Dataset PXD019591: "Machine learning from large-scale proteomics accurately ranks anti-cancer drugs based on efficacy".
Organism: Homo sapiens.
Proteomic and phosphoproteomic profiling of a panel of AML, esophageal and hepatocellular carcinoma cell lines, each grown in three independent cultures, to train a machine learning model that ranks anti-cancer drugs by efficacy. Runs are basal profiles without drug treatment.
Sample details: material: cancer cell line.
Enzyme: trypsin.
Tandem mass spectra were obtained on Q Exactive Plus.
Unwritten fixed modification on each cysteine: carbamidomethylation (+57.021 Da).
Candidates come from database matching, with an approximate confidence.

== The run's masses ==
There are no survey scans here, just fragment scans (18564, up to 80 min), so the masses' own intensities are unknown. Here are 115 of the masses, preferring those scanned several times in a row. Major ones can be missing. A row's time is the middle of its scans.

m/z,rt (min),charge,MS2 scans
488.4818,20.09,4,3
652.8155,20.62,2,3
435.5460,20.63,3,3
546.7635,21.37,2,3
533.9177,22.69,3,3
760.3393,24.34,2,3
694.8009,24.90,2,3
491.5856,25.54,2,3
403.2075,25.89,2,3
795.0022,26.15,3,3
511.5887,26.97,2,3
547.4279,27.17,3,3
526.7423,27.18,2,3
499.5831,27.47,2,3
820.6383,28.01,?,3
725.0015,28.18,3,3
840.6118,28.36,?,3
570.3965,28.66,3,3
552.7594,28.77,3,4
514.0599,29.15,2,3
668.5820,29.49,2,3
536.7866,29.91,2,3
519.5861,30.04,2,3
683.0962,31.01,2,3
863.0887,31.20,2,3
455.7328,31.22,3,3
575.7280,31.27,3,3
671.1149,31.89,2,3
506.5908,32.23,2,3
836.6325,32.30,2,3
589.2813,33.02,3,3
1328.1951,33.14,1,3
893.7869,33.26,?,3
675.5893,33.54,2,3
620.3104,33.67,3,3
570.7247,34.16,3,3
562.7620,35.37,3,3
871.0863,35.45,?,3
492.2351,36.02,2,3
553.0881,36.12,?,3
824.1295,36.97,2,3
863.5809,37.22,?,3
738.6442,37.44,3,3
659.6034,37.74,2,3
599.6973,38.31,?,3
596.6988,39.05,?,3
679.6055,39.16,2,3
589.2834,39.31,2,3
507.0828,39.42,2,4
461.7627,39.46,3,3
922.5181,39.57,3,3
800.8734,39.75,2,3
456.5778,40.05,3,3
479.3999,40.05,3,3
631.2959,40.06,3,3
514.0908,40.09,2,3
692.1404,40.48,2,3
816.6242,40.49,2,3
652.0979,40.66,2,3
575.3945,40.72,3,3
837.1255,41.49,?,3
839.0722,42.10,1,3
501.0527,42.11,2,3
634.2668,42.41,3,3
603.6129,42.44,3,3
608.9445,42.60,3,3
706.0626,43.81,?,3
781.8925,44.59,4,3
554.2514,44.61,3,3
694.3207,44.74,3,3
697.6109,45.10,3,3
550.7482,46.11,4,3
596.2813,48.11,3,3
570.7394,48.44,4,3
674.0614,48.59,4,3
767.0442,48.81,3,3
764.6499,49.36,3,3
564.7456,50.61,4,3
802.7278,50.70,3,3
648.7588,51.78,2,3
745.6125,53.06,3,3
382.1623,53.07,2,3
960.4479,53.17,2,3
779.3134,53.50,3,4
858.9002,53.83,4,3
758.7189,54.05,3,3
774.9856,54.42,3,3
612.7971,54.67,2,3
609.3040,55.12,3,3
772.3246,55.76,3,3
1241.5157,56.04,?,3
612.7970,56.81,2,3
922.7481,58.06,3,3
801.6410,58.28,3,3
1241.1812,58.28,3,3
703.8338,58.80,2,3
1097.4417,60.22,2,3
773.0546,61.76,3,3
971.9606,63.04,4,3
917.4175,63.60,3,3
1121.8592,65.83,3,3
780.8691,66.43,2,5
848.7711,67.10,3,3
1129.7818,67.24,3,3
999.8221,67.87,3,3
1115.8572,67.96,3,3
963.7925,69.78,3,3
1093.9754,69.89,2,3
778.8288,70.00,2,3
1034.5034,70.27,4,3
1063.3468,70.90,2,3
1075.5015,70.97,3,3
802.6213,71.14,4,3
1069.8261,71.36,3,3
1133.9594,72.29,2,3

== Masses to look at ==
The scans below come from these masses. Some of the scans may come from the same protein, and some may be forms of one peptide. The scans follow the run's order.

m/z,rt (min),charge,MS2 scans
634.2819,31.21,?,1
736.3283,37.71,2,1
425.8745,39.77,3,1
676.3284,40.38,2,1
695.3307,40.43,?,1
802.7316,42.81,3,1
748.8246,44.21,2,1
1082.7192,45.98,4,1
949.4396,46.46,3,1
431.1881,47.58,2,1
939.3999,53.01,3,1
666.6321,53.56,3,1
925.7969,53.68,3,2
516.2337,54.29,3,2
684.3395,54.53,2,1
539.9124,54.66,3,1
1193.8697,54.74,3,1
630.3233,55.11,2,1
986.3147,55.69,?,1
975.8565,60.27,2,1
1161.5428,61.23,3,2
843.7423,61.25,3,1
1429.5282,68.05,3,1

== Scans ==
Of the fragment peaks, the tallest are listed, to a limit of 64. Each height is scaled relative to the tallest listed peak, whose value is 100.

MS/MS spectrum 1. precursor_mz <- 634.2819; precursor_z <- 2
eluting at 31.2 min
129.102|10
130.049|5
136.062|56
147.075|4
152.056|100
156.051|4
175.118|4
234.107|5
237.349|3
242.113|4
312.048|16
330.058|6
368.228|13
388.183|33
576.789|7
Annotation:
  147.075 y1
  234.107 y2
  388.183 y4
  130.049 y1-NH3
  368.228 b4-H3PO4
  242.113 internal PGS
Best match: KS(ph)GIPTSEPGSQ 75% or KSGIPTS(ph)EPGSQ 10% or something unlisted 15%

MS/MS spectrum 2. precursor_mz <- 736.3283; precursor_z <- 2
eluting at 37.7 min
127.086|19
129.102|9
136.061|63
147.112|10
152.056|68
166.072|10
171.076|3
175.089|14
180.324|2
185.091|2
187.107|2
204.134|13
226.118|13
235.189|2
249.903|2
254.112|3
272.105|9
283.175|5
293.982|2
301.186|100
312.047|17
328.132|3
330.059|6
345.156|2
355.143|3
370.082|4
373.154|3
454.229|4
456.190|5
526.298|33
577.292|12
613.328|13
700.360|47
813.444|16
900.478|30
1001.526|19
Annotation:
  147.112 y1
  204.134 y2
  301.186 y3
  526.298 y5
  613.328 y6
  700.360 y7
  813.444 y8
  900.478 y9
  1001.526 y10
  370.082 b3
  129.102 y1-H2O
  187.107 y2-NH3
  283.175 y3-H2O
  272.105 b3-H3PO4
  373.154 b4-H3PO4
  175.089 a2
  185.091 internal SP
  226.118 internal PQ
Best match: AMS(ph)TTSISSPQPGK 98%

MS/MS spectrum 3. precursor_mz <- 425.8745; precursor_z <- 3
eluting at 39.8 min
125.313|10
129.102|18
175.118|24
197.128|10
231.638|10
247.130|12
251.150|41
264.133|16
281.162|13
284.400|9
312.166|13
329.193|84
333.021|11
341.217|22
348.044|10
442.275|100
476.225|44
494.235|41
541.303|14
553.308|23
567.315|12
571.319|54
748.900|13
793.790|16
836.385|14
Annotation:
  175.118 y1
  329.193 y3
  442.275 y4
  571.319 y5
  251.150 b2
  312.166 y3-NH3
  553.308 y5-H2O
  494.235 b5-H3PO4
Best match: LHSS(ph)SLELGPR 45% or LHS(ph)SSLELGPR 30% or LHSSS(ph)LELGPR 25%

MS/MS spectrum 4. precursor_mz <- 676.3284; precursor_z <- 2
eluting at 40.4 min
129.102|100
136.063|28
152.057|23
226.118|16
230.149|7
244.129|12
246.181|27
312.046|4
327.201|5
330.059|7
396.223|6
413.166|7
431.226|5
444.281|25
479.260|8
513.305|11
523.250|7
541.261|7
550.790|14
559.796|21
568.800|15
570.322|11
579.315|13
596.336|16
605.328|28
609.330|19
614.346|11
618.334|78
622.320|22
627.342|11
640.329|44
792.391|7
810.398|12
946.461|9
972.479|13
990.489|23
Annotation:
  246.181 y2
  444.281 y4
  413.166 b4
  541.261 b5
  640.329 b6
  513.305 y5-H3PO4
  614.346 y6-H3PO4
  523.250 b5-H2O
  622.320 b6-H2O
  810.398 b8-H3PO4
  568.800 b11-H3PO4++
  627.342 precursor-H3PO4++
  327.201 internal PTK
Best match: (pyro)-QSVDKVTS(ph)PTKV 95%

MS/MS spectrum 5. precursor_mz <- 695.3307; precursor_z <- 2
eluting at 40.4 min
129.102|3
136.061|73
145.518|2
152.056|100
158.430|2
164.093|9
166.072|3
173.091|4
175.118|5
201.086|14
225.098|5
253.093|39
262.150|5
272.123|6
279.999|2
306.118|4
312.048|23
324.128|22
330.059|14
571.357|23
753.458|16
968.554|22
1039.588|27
Annotation:
  175.118 y1
  262.150 y2
  571.357 y5
  253.093 b2
  324.128 b3
  753.458 y7-H3PO4
  968.554 y9-H3PO4
  1039.588 y10-H3PO4
  306.118 b3-H2O
  225.098 a2
Best match: DHASQLS(ph)PVLSR 98%

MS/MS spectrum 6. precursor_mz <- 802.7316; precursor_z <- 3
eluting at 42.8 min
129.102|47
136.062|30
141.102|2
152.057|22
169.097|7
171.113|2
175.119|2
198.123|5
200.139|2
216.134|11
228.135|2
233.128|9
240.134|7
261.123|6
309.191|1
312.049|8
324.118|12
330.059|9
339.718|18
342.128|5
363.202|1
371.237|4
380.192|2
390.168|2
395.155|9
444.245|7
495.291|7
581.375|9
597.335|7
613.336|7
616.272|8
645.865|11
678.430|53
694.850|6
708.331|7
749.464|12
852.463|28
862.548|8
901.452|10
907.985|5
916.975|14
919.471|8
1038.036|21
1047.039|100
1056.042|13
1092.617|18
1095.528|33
Annotation:
  175.119 y1
  371.237 y3
  581.375 y5
  678.430 y6
  339.718 y6++
  749.464 y7
  862.548 y8
  901.452 y16++
  216.134 b2
  852.463 y16-H3PO4++
  916.975 y17-H3PO4++
  1047.039 y19-H3PO4++
  198.123 b2-H2O
  141.102 internal AP-CO
  169.097 internal AP
  233.128 internal PY-CO
  261.123 internal PY
  390.168 internal PYE
Best match: SKPYEGSQRNS(ph)TELAPPLPVR 35% or SKPYEGSQRNST(ph)ELAPPLPVR 35% or SKPYEGS(ph)QRNSTELAPPLPVR 20%

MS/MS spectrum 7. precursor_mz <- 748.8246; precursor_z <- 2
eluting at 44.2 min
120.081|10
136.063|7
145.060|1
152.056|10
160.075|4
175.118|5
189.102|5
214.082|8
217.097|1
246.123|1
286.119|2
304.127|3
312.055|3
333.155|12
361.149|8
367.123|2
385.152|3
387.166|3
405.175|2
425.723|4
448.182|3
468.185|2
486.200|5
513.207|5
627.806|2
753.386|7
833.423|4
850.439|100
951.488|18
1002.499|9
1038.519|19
Annotation:
  175.118 y1
  753.386 y7
  850.439 y8
  425.723 y8++
  951.488 y9
  1038.519 y10
  145.060 b2
  312.055 b3
  627.806 y12-H3PO4++
  214.082 b3-H3PO4
  361.149 b4-H3PO4
  448.182 b5-H3PO4
  120.081 F immonium
Best match: SGS(ph)FSTPGSATYVR 98%

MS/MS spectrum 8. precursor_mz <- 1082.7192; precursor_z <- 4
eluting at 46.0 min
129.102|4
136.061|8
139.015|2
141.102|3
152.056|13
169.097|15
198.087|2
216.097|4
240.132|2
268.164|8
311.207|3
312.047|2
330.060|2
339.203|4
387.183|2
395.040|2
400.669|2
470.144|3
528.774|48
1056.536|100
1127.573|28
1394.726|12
Annotation:
  1056.536 y9
  528.774 y9++
  1127.573 y10
  1394.726 y13
  129.102 y1-H2O
  387.183 y3-H2O
  141.102 internal PA-CO
  169.097 internal PA
  198.087 internal NT-H2O
  216.097 internal NT
  268.164 internal PAV
  339.203 internal PAVA
Best match: VKLDDDS(ph)DDDEESKEGQESSSSAANTNPAVAPPCVVVEEK 15% or VKLDDDSDDDEESKEGQESSSS(ph)AANTNPAVAPPCVVVEEK 10% or VKLDDDSDDDEESKEGQES(ph)SSSAANTNPAVAPPCVVVEEK 10% or VKLDDDSDDDEESKEGQESSS(ph)SAANTNPAVAPPCVVVEEK 10% or something unlisted 55%

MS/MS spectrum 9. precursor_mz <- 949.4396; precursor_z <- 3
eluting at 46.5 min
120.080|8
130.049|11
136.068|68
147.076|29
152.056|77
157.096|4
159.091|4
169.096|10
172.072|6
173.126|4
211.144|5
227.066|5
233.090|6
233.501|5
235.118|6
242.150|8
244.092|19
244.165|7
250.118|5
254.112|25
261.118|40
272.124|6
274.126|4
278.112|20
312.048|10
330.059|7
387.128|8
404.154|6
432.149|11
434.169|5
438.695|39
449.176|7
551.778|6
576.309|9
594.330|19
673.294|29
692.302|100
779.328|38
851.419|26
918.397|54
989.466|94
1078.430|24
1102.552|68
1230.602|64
Annotation:
  244.165 y2
  692.302 y6
  918.397 y8
  1078.430 y9
  673.294 y12++
  235.118 b2
  779.328 b8
  438.695 b9++
  989.466 b10
  1102.552 b11
  551.778 b11++
  1230.602 b12
  157.096 y3-H3PO4++
  594.330 y6-H3PO4
  169.096 internal PA
  211.144 internal PL
  242.150 internal IQ
  254.112 internal PSS-H2O
  272.124 internal PSS
Best match: HPTPGSSDPLIQPSSPAVCPEPPSS(ph)PK 75% or HPTPGSSDPLIQPSSPAVCPEPPS(ph)SPK 15%

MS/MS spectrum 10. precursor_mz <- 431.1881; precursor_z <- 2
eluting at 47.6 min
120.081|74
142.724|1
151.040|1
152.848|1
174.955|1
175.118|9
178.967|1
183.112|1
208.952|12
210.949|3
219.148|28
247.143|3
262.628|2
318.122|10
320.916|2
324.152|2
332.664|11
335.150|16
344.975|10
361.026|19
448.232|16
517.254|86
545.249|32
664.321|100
Annotation:
  175.118 y1
  448.232 y4
  247.143 b2
  517.254 y5-H3PO4
  664.321 y6-H3PO4
  332.664 y6-H3PO4++
  219.148 a2
  120.081 F immonium
Best match: VFS(ph)MAAR 99%

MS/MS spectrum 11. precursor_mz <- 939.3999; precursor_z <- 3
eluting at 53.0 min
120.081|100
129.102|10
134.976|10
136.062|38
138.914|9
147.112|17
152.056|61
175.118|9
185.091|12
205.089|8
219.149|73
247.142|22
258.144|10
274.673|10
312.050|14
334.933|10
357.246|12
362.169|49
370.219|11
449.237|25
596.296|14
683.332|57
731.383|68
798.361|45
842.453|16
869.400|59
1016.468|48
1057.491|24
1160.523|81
Annotation:
  147.112 y1
  449.237 y4
  596.296 y5
  683.332 y6
  798.361 y7
  869.400 y8
  1016.468 y9
  1160.523 y11
  247.142 b2
  362.169 b3
  731.383 b6
  129.102 y1-H2O
  258.144 y2-NH3
  1057.491 b9-H3PO4
  219.149 a2
  370.219 internal VNR
  120.081 F immonium
Best match: VFDVNRPCS(ph)PDSTTGSFADSFSSQK 85% or VFDVNRPCSPDS(ph)TTGSFADSFSSQK 10%

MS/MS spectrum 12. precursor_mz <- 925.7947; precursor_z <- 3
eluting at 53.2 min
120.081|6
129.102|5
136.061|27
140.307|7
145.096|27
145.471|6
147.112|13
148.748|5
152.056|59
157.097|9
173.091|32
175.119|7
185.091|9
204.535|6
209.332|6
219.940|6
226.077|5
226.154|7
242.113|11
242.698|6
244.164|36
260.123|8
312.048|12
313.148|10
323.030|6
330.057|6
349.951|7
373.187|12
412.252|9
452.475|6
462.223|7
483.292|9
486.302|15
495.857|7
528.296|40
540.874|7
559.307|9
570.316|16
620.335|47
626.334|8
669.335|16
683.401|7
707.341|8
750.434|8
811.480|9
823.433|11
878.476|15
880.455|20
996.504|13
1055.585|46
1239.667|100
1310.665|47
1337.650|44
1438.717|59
Annotation:
  147.112 y1
  244.164 y2
  1337.650 y12
  173.091 b2
  260.123 b3
  1310.665 b13
  1438.717 b14
  129.102 y1-H2O
  226.154 y2-H2O
  412.252 y4-H3PO4
  483.292 y5-H3PO4
  570.316 y6-H3PO4
  683.401 y7-H3PO4
  1055.585 y10-H3PO4
  528.296 y10-H3PO4++
  1239.667 y12-H3PO4
  620.335 y12-H3PO4++
  242.113 b3-H2O
  313.148 b4-H2O
  145.096 a2
  157.097 internal PS-CO
  185.091 internal PS
  373.187 internal PFQ
  120.081 F immonium
Best match: TASAETPRPSQLAQPSPFQLSAS(ph)VPK 75% or TASAETPRPSQLAQPSPFQLS(ph)ASVPK 10%

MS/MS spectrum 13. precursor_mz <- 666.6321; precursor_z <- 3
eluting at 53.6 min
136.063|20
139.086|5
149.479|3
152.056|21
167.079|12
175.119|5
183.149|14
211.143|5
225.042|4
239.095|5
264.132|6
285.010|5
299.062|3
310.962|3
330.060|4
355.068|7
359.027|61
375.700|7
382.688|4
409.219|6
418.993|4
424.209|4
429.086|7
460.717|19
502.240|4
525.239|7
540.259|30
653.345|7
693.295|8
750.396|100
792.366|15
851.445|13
Annotation:
  175.119 y1
  409.219 y3
  540.259 y4
  653.345 y5
  750.396 y6
  375.700 y6++
  851.445 y7
  167.079 b2-H3PO4
  264.132 b3-H3PO4
  693.295 b6-H3PO4
  792.366 b7-H3PO4
  460.717 b8-H3PO4++
  525.239 b9-H3PO4++
  183.149 internal PL-CO
  211.143 internal PL
Best match: S(ph)PPEHYVQETPLMFSR 99%

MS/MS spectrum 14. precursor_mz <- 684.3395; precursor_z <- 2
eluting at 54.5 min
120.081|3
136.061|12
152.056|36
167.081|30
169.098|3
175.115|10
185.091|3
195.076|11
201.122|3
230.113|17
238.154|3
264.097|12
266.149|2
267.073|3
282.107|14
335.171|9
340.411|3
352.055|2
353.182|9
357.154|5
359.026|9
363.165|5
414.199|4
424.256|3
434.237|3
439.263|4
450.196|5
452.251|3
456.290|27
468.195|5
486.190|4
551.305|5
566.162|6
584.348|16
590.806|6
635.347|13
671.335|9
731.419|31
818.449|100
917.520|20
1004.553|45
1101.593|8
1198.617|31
Annotation:
  175.115 y1
  456.290 y4
  584.348 y5
  731.419 y6
  818.449 y7
  917.520 y8
  1004.553 y9
  1101.593 y10
  551.305 y10++
  267.073 b2
  439.263 y4-NH3
  169.098 b2-H3PO4
  266.149 b3-H3PO4
  353.182 b4-H3PO4
  452.251 b5-H3PO4
  635.347 precursor-H3PO4++
  167.081 internal PS-H2O
  185.091 internal PS
  363.165 internal SFQ
  120.081 F immonium
Best match: VS(ph)PSVSFQPLAR 99%

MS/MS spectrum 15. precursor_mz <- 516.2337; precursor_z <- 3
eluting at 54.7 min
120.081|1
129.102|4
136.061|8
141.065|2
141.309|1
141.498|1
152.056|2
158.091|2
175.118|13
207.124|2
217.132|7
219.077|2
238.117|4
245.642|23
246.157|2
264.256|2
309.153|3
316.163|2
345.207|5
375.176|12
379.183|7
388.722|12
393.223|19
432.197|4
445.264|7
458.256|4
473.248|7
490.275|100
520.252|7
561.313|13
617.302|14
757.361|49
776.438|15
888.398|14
Annotation:
  175.118 y1
  246.157 y2
  393.223 y3
  490.275 y4
  245.642 y4++
  561.313 y5
  158.091 y1-NH3
  473.248 y4-NH3
  141.065 b2-H3PO4
  238.117 b3-H3PO4
  375.176 b4-H3PO4
  432.197 b5-H3PO4
  757.361 b8-H3PO4
  379.183 b8-H3PO4++
  888.398 b9-H3PO4
  316.163 internal APF
  617.302 internal PHGPLD
  120.081 F immonium
Best match: S(ph)APHGPLDMAPFAR 99%

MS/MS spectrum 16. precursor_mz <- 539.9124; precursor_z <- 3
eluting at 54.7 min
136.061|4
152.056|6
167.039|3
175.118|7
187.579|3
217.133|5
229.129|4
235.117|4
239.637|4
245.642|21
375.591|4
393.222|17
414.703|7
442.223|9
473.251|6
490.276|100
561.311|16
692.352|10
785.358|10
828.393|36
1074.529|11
Relative to scan 15, this peptide measures about 71.04 Da heavier. Recurring here: scan 15's y1, y3, y4, y4++ and y5.
Annotation:
  175.118 y1
  393.222 y3
  490.276 y4
  245.642 y4++
  561.311 y5
  692.352 y6
  1074.529 y10
  229.129 y2-NH3
  473.251 y4-NH3
  828.393 b9-H3PO4
  414.703 b9-H3PO4++
  235.117 internal PH
Best match: AS(ph)APHGPLDMAPFAR 90%

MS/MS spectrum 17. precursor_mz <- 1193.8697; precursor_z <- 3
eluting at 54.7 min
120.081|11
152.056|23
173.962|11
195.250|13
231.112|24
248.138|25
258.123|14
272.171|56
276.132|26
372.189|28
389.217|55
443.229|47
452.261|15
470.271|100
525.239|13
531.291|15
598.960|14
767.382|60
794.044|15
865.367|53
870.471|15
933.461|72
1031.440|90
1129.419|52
Annotation:
  272.171 y2
  470.271 y4
  865.367 y7
  1129.419 y9
  276.132 b2
  389.217 b3
  531.291 b5
  452.261 y4-H2O
  767.382 y7-H3PO4
  1031.440 y9-H3PO4
  258.123 b2-H2O
  372.189 b3-NH3
  443.229 b4-NH3
  248.138 a2
  120.081 F immonium
Best match: QFIAAQNLGPASGHGTPASSPSSSSLPS(ph)PMS(ph)PTPR 50% or QFIAAQNLGPASGHGTPASSPSSSSLPS(ph)PMSPT(ph)PR 5% or something unlisted 45%

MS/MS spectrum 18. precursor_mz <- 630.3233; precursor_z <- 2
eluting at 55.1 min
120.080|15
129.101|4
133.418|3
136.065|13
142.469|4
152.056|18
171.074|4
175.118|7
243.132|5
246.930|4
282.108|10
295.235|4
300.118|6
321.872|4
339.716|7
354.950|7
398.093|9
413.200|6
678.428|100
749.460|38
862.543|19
Annotation:
  175.118 y1
  678.428 y6
  339.716 y6++
  749.460 y7
  862.543 y8
  398.093 b3
  171.074 b2-H3PO4
  300.118 b3-H3PO4
  413.200 b4-H3PO4
  243.132 internal EL
Best match: S(ph)TELAPPLPVR 60% or ST(ph)ELAPPLPVR 35%

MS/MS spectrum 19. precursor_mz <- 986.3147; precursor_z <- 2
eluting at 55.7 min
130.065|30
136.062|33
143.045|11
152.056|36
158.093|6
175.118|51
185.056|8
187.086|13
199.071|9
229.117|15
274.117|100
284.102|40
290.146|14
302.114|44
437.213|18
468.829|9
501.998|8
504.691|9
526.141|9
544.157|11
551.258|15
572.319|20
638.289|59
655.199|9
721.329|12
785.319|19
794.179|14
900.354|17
Annotation:
  175.118 y1
  290.146 y2
  437.213 y3
  551.258 y4
  638.289 y5
  785.319 y6
  900.354 y7
  302.114 b2
  158.093 y1-NH3
  721.329 y6-CH4SO
  284.102 b2-H2O
  274.117 a2
Best match: DWEDDS(ph)DEDM(ox)SNFDR 99%

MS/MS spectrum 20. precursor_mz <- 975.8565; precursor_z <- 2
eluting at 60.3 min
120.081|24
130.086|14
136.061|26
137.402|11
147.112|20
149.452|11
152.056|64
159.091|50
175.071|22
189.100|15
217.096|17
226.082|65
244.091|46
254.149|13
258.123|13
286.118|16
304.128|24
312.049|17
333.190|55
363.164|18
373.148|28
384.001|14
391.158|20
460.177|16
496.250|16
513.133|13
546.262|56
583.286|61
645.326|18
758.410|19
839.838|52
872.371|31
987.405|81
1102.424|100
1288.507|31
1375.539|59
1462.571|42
Annotation:
  147.112 y1
  333.190 y2
  496.250 y3
  583.286 y4
  872.371 y7
  987.405 y8
  1102.424 y9
  1288.507 y10
  1375.539 y11
  1462.571 y12
  175.071 b2
  130.086 y1-NH3
  839.838 y14-H3PO4++
  244.091 b3-H3PO4
  391.158 b4-H3PO4
  120.081 F immonium
  159.091 W immonium
Best match: SSS(ph)FSSWDDSSDSYWK 90%

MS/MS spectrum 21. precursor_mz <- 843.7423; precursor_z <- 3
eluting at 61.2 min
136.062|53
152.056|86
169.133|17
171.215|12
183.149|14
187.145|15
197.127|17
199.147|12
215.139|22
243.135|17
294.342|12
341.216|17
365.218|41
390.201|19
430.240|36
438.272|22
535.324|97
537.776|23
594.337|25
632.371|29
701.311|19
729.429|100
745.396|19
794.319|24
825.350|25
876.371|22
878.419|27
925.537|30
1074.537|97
Annotation:
  341.216 y3
  438.272 y4
  535.324 y5
  632.371 y6
  729.429 y7
  365.218 y7++
  925.537 y9
  215.139 b2
  197.127 b2-H2O
  187.145 a2
Best match: TLSS(ph)PSLQTDGIAAT(ph)PVPPPPPPK isolated at M+1 45% or TLSSPS(ph)LQTDGIAAT(ph)PVPPPPPPK isolated at M+1 15% or TLS(ph)SPSLQTDGIAAT(ph)PVPPPPPPK isolated at M+1 10% or something unlisted 30%

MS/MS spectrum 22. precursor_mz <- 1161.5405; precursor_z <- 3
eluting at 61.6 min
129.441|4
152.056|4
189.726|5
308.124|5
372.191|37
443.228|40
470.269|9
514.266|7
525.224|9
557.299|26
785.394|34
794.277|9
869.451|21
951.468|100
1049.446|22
Annotation:
  470.269 y4
  557.299 y5
  785.394 y7
  1049.446 y9
  525.224 y9++
  372.191 b3
  443.228 b4
  514.266 b5
  869.451 b8
  951.468 y9-H3PO4
Best match: (pyro)-QFIAAQNLGPASGHGTPASSPSSSSLPS(ph)PMSPTPR 60% or something unlisted 40%

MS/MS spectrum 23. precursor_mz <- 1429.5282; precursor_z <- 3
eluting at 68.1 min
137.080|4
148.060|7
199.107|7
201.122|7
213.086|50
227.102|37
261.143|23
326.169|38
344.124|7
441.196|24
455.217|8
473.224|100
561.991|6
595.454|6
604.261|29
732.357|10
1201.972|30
Annotation:
  148.060 y1
  261.143 y2
  473.224 y4
  604.261 y5
  732.357 y6
  455.217 y4-H2O
  199.107 internal PE-CO
  213.086 internal PD
  227.102 internal PE
  326.169 internal DLP
  344.124 internal MPD
  441.196 internal PEVD
Best match: FSEMMNNMGGDEDVDLPEVDGADDDSQDS(ph)DDEKMPDLE 30% or FSEMMNNMGGDEDVDLPEVDGADDDS(ph)QDSDDEKMPDLE 20% or FS(ph)EMMNNMGGDEDVDLPEVDGADDDSQDSDDEKMPDLE 10% or something unlisted 40%

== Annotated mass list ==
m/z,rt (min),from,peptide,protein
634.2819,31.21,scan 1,KS(ph)GIPTSEPGSQ (site uncertain),DOCK5
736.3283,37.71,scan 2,AMS(ph)TTSISSPQPGK,DBNL
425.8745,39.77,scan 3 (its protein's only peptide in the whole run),LHSS(ph)SLELGPR (site uncertain),CDR2L (rests on one peptide)
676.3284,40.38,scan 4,(pyro)-QSVDKVTS(ph)PTKV,CALD1
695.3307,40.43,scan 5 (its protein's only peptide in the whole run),DHASQLS(ph)PVLSR,ZC3H3 (rests on one peptide)
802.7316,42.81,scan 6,SKPYEGSQRNS(ph)TELAPPLPVR (site uncertain),DOCK5
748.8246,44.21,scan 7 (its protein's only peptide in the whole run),SGS(ph)FSTPGSATYVR,SIPA1L3 (rests on one peptide)
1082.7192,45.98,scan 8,VKLDDDS(ph)DDDEESKEGQESSSSAANTNPAVAPPCVVVEEK (only a guess),"SFSWAP, if the peptide is right"
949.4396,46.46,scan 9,HPTPGSSDPLIQPSSPAVCPEPPSS(ph)PK (site uncertain),MAPT
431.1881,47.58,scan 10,VFS(ph)MAAR,ZZEF1
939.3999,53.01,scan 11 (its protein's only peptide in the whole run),VFDVNRPCS(ph)PDSTTGSFADSFSSQK (site uncertain),TSHZ2 (rests on one peptide)
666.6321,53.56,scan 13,S(ph)PPEHYVQETPLMFSR,APC
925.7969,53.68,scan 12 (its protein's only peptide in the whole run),TASAETPRPSQLAQPSPFQLSAS(ph)VPK (site uncertain),SIPA1L3 (rests on one peptide)
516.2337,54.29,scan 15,S(ph)APHGPLDMAPFAR,PHETA1
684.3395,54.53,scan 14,VS(ph)PSVSFQPLAR,MAVS
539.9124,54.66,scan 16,AS(ph)APHGPLDMAPFAR,PHETA1
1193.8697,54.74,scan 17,QFIAAQNLGPASGHGTPASSPSSSSLPS(ph)PMS(ph)PTPR (uncertain),"PALLD, if the peptide is right"
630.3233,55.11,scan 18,S(ph)TELAPPLPVR (site uncertain),DOCK5
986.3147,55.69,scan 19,DWEDDS(ph)DEDM(ox)SNFDR,PTGES3
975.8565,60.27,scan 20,SSS(ph)FSSWDDSSDSYWK,ARFGAP3
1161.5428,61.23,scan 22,(pyro)-QFIAAQNLGPASGHGTPASSPSSSSLPS(ph)PMSPTPR (uncertain),"PALLD, if the peptide is right"
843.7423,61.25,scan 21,TLSS(ph)PSLQTDGIAAT(ph)PVPPPPPPK isolated at M+1 (only a guess),"DOCK5, if the peptide is right"
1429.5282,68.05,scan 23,FSEMMNNMGGDEDVDLPEVDGADDDSQDS(ph)DDEKMPDLE (only a guess),"PTGES3, if the peptide is right"

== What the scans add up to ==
- Scans 1, 6 and 18: 3 peptides of Dedicator of cytokinesis protein 5 (DOCK5, Q9H7D0). These scans cover residues 1824-1844 and 1859-1870 of its 1870 residues. Scan 21 may belong here too.
- Scans 7 and 12: 2 peptides of Signal-induced proliferation-associated 1-like protein 3 (SIPA1L3, O60292). These scans cover residues 1158-1171 and 1418-1443 of its 1781 residues.
- Scans 15 and 16: 2 peptides of Sesquipedalian-1 (PHETA1, Q8N4B1). These scans cover residues 212-226 of its 249 residues.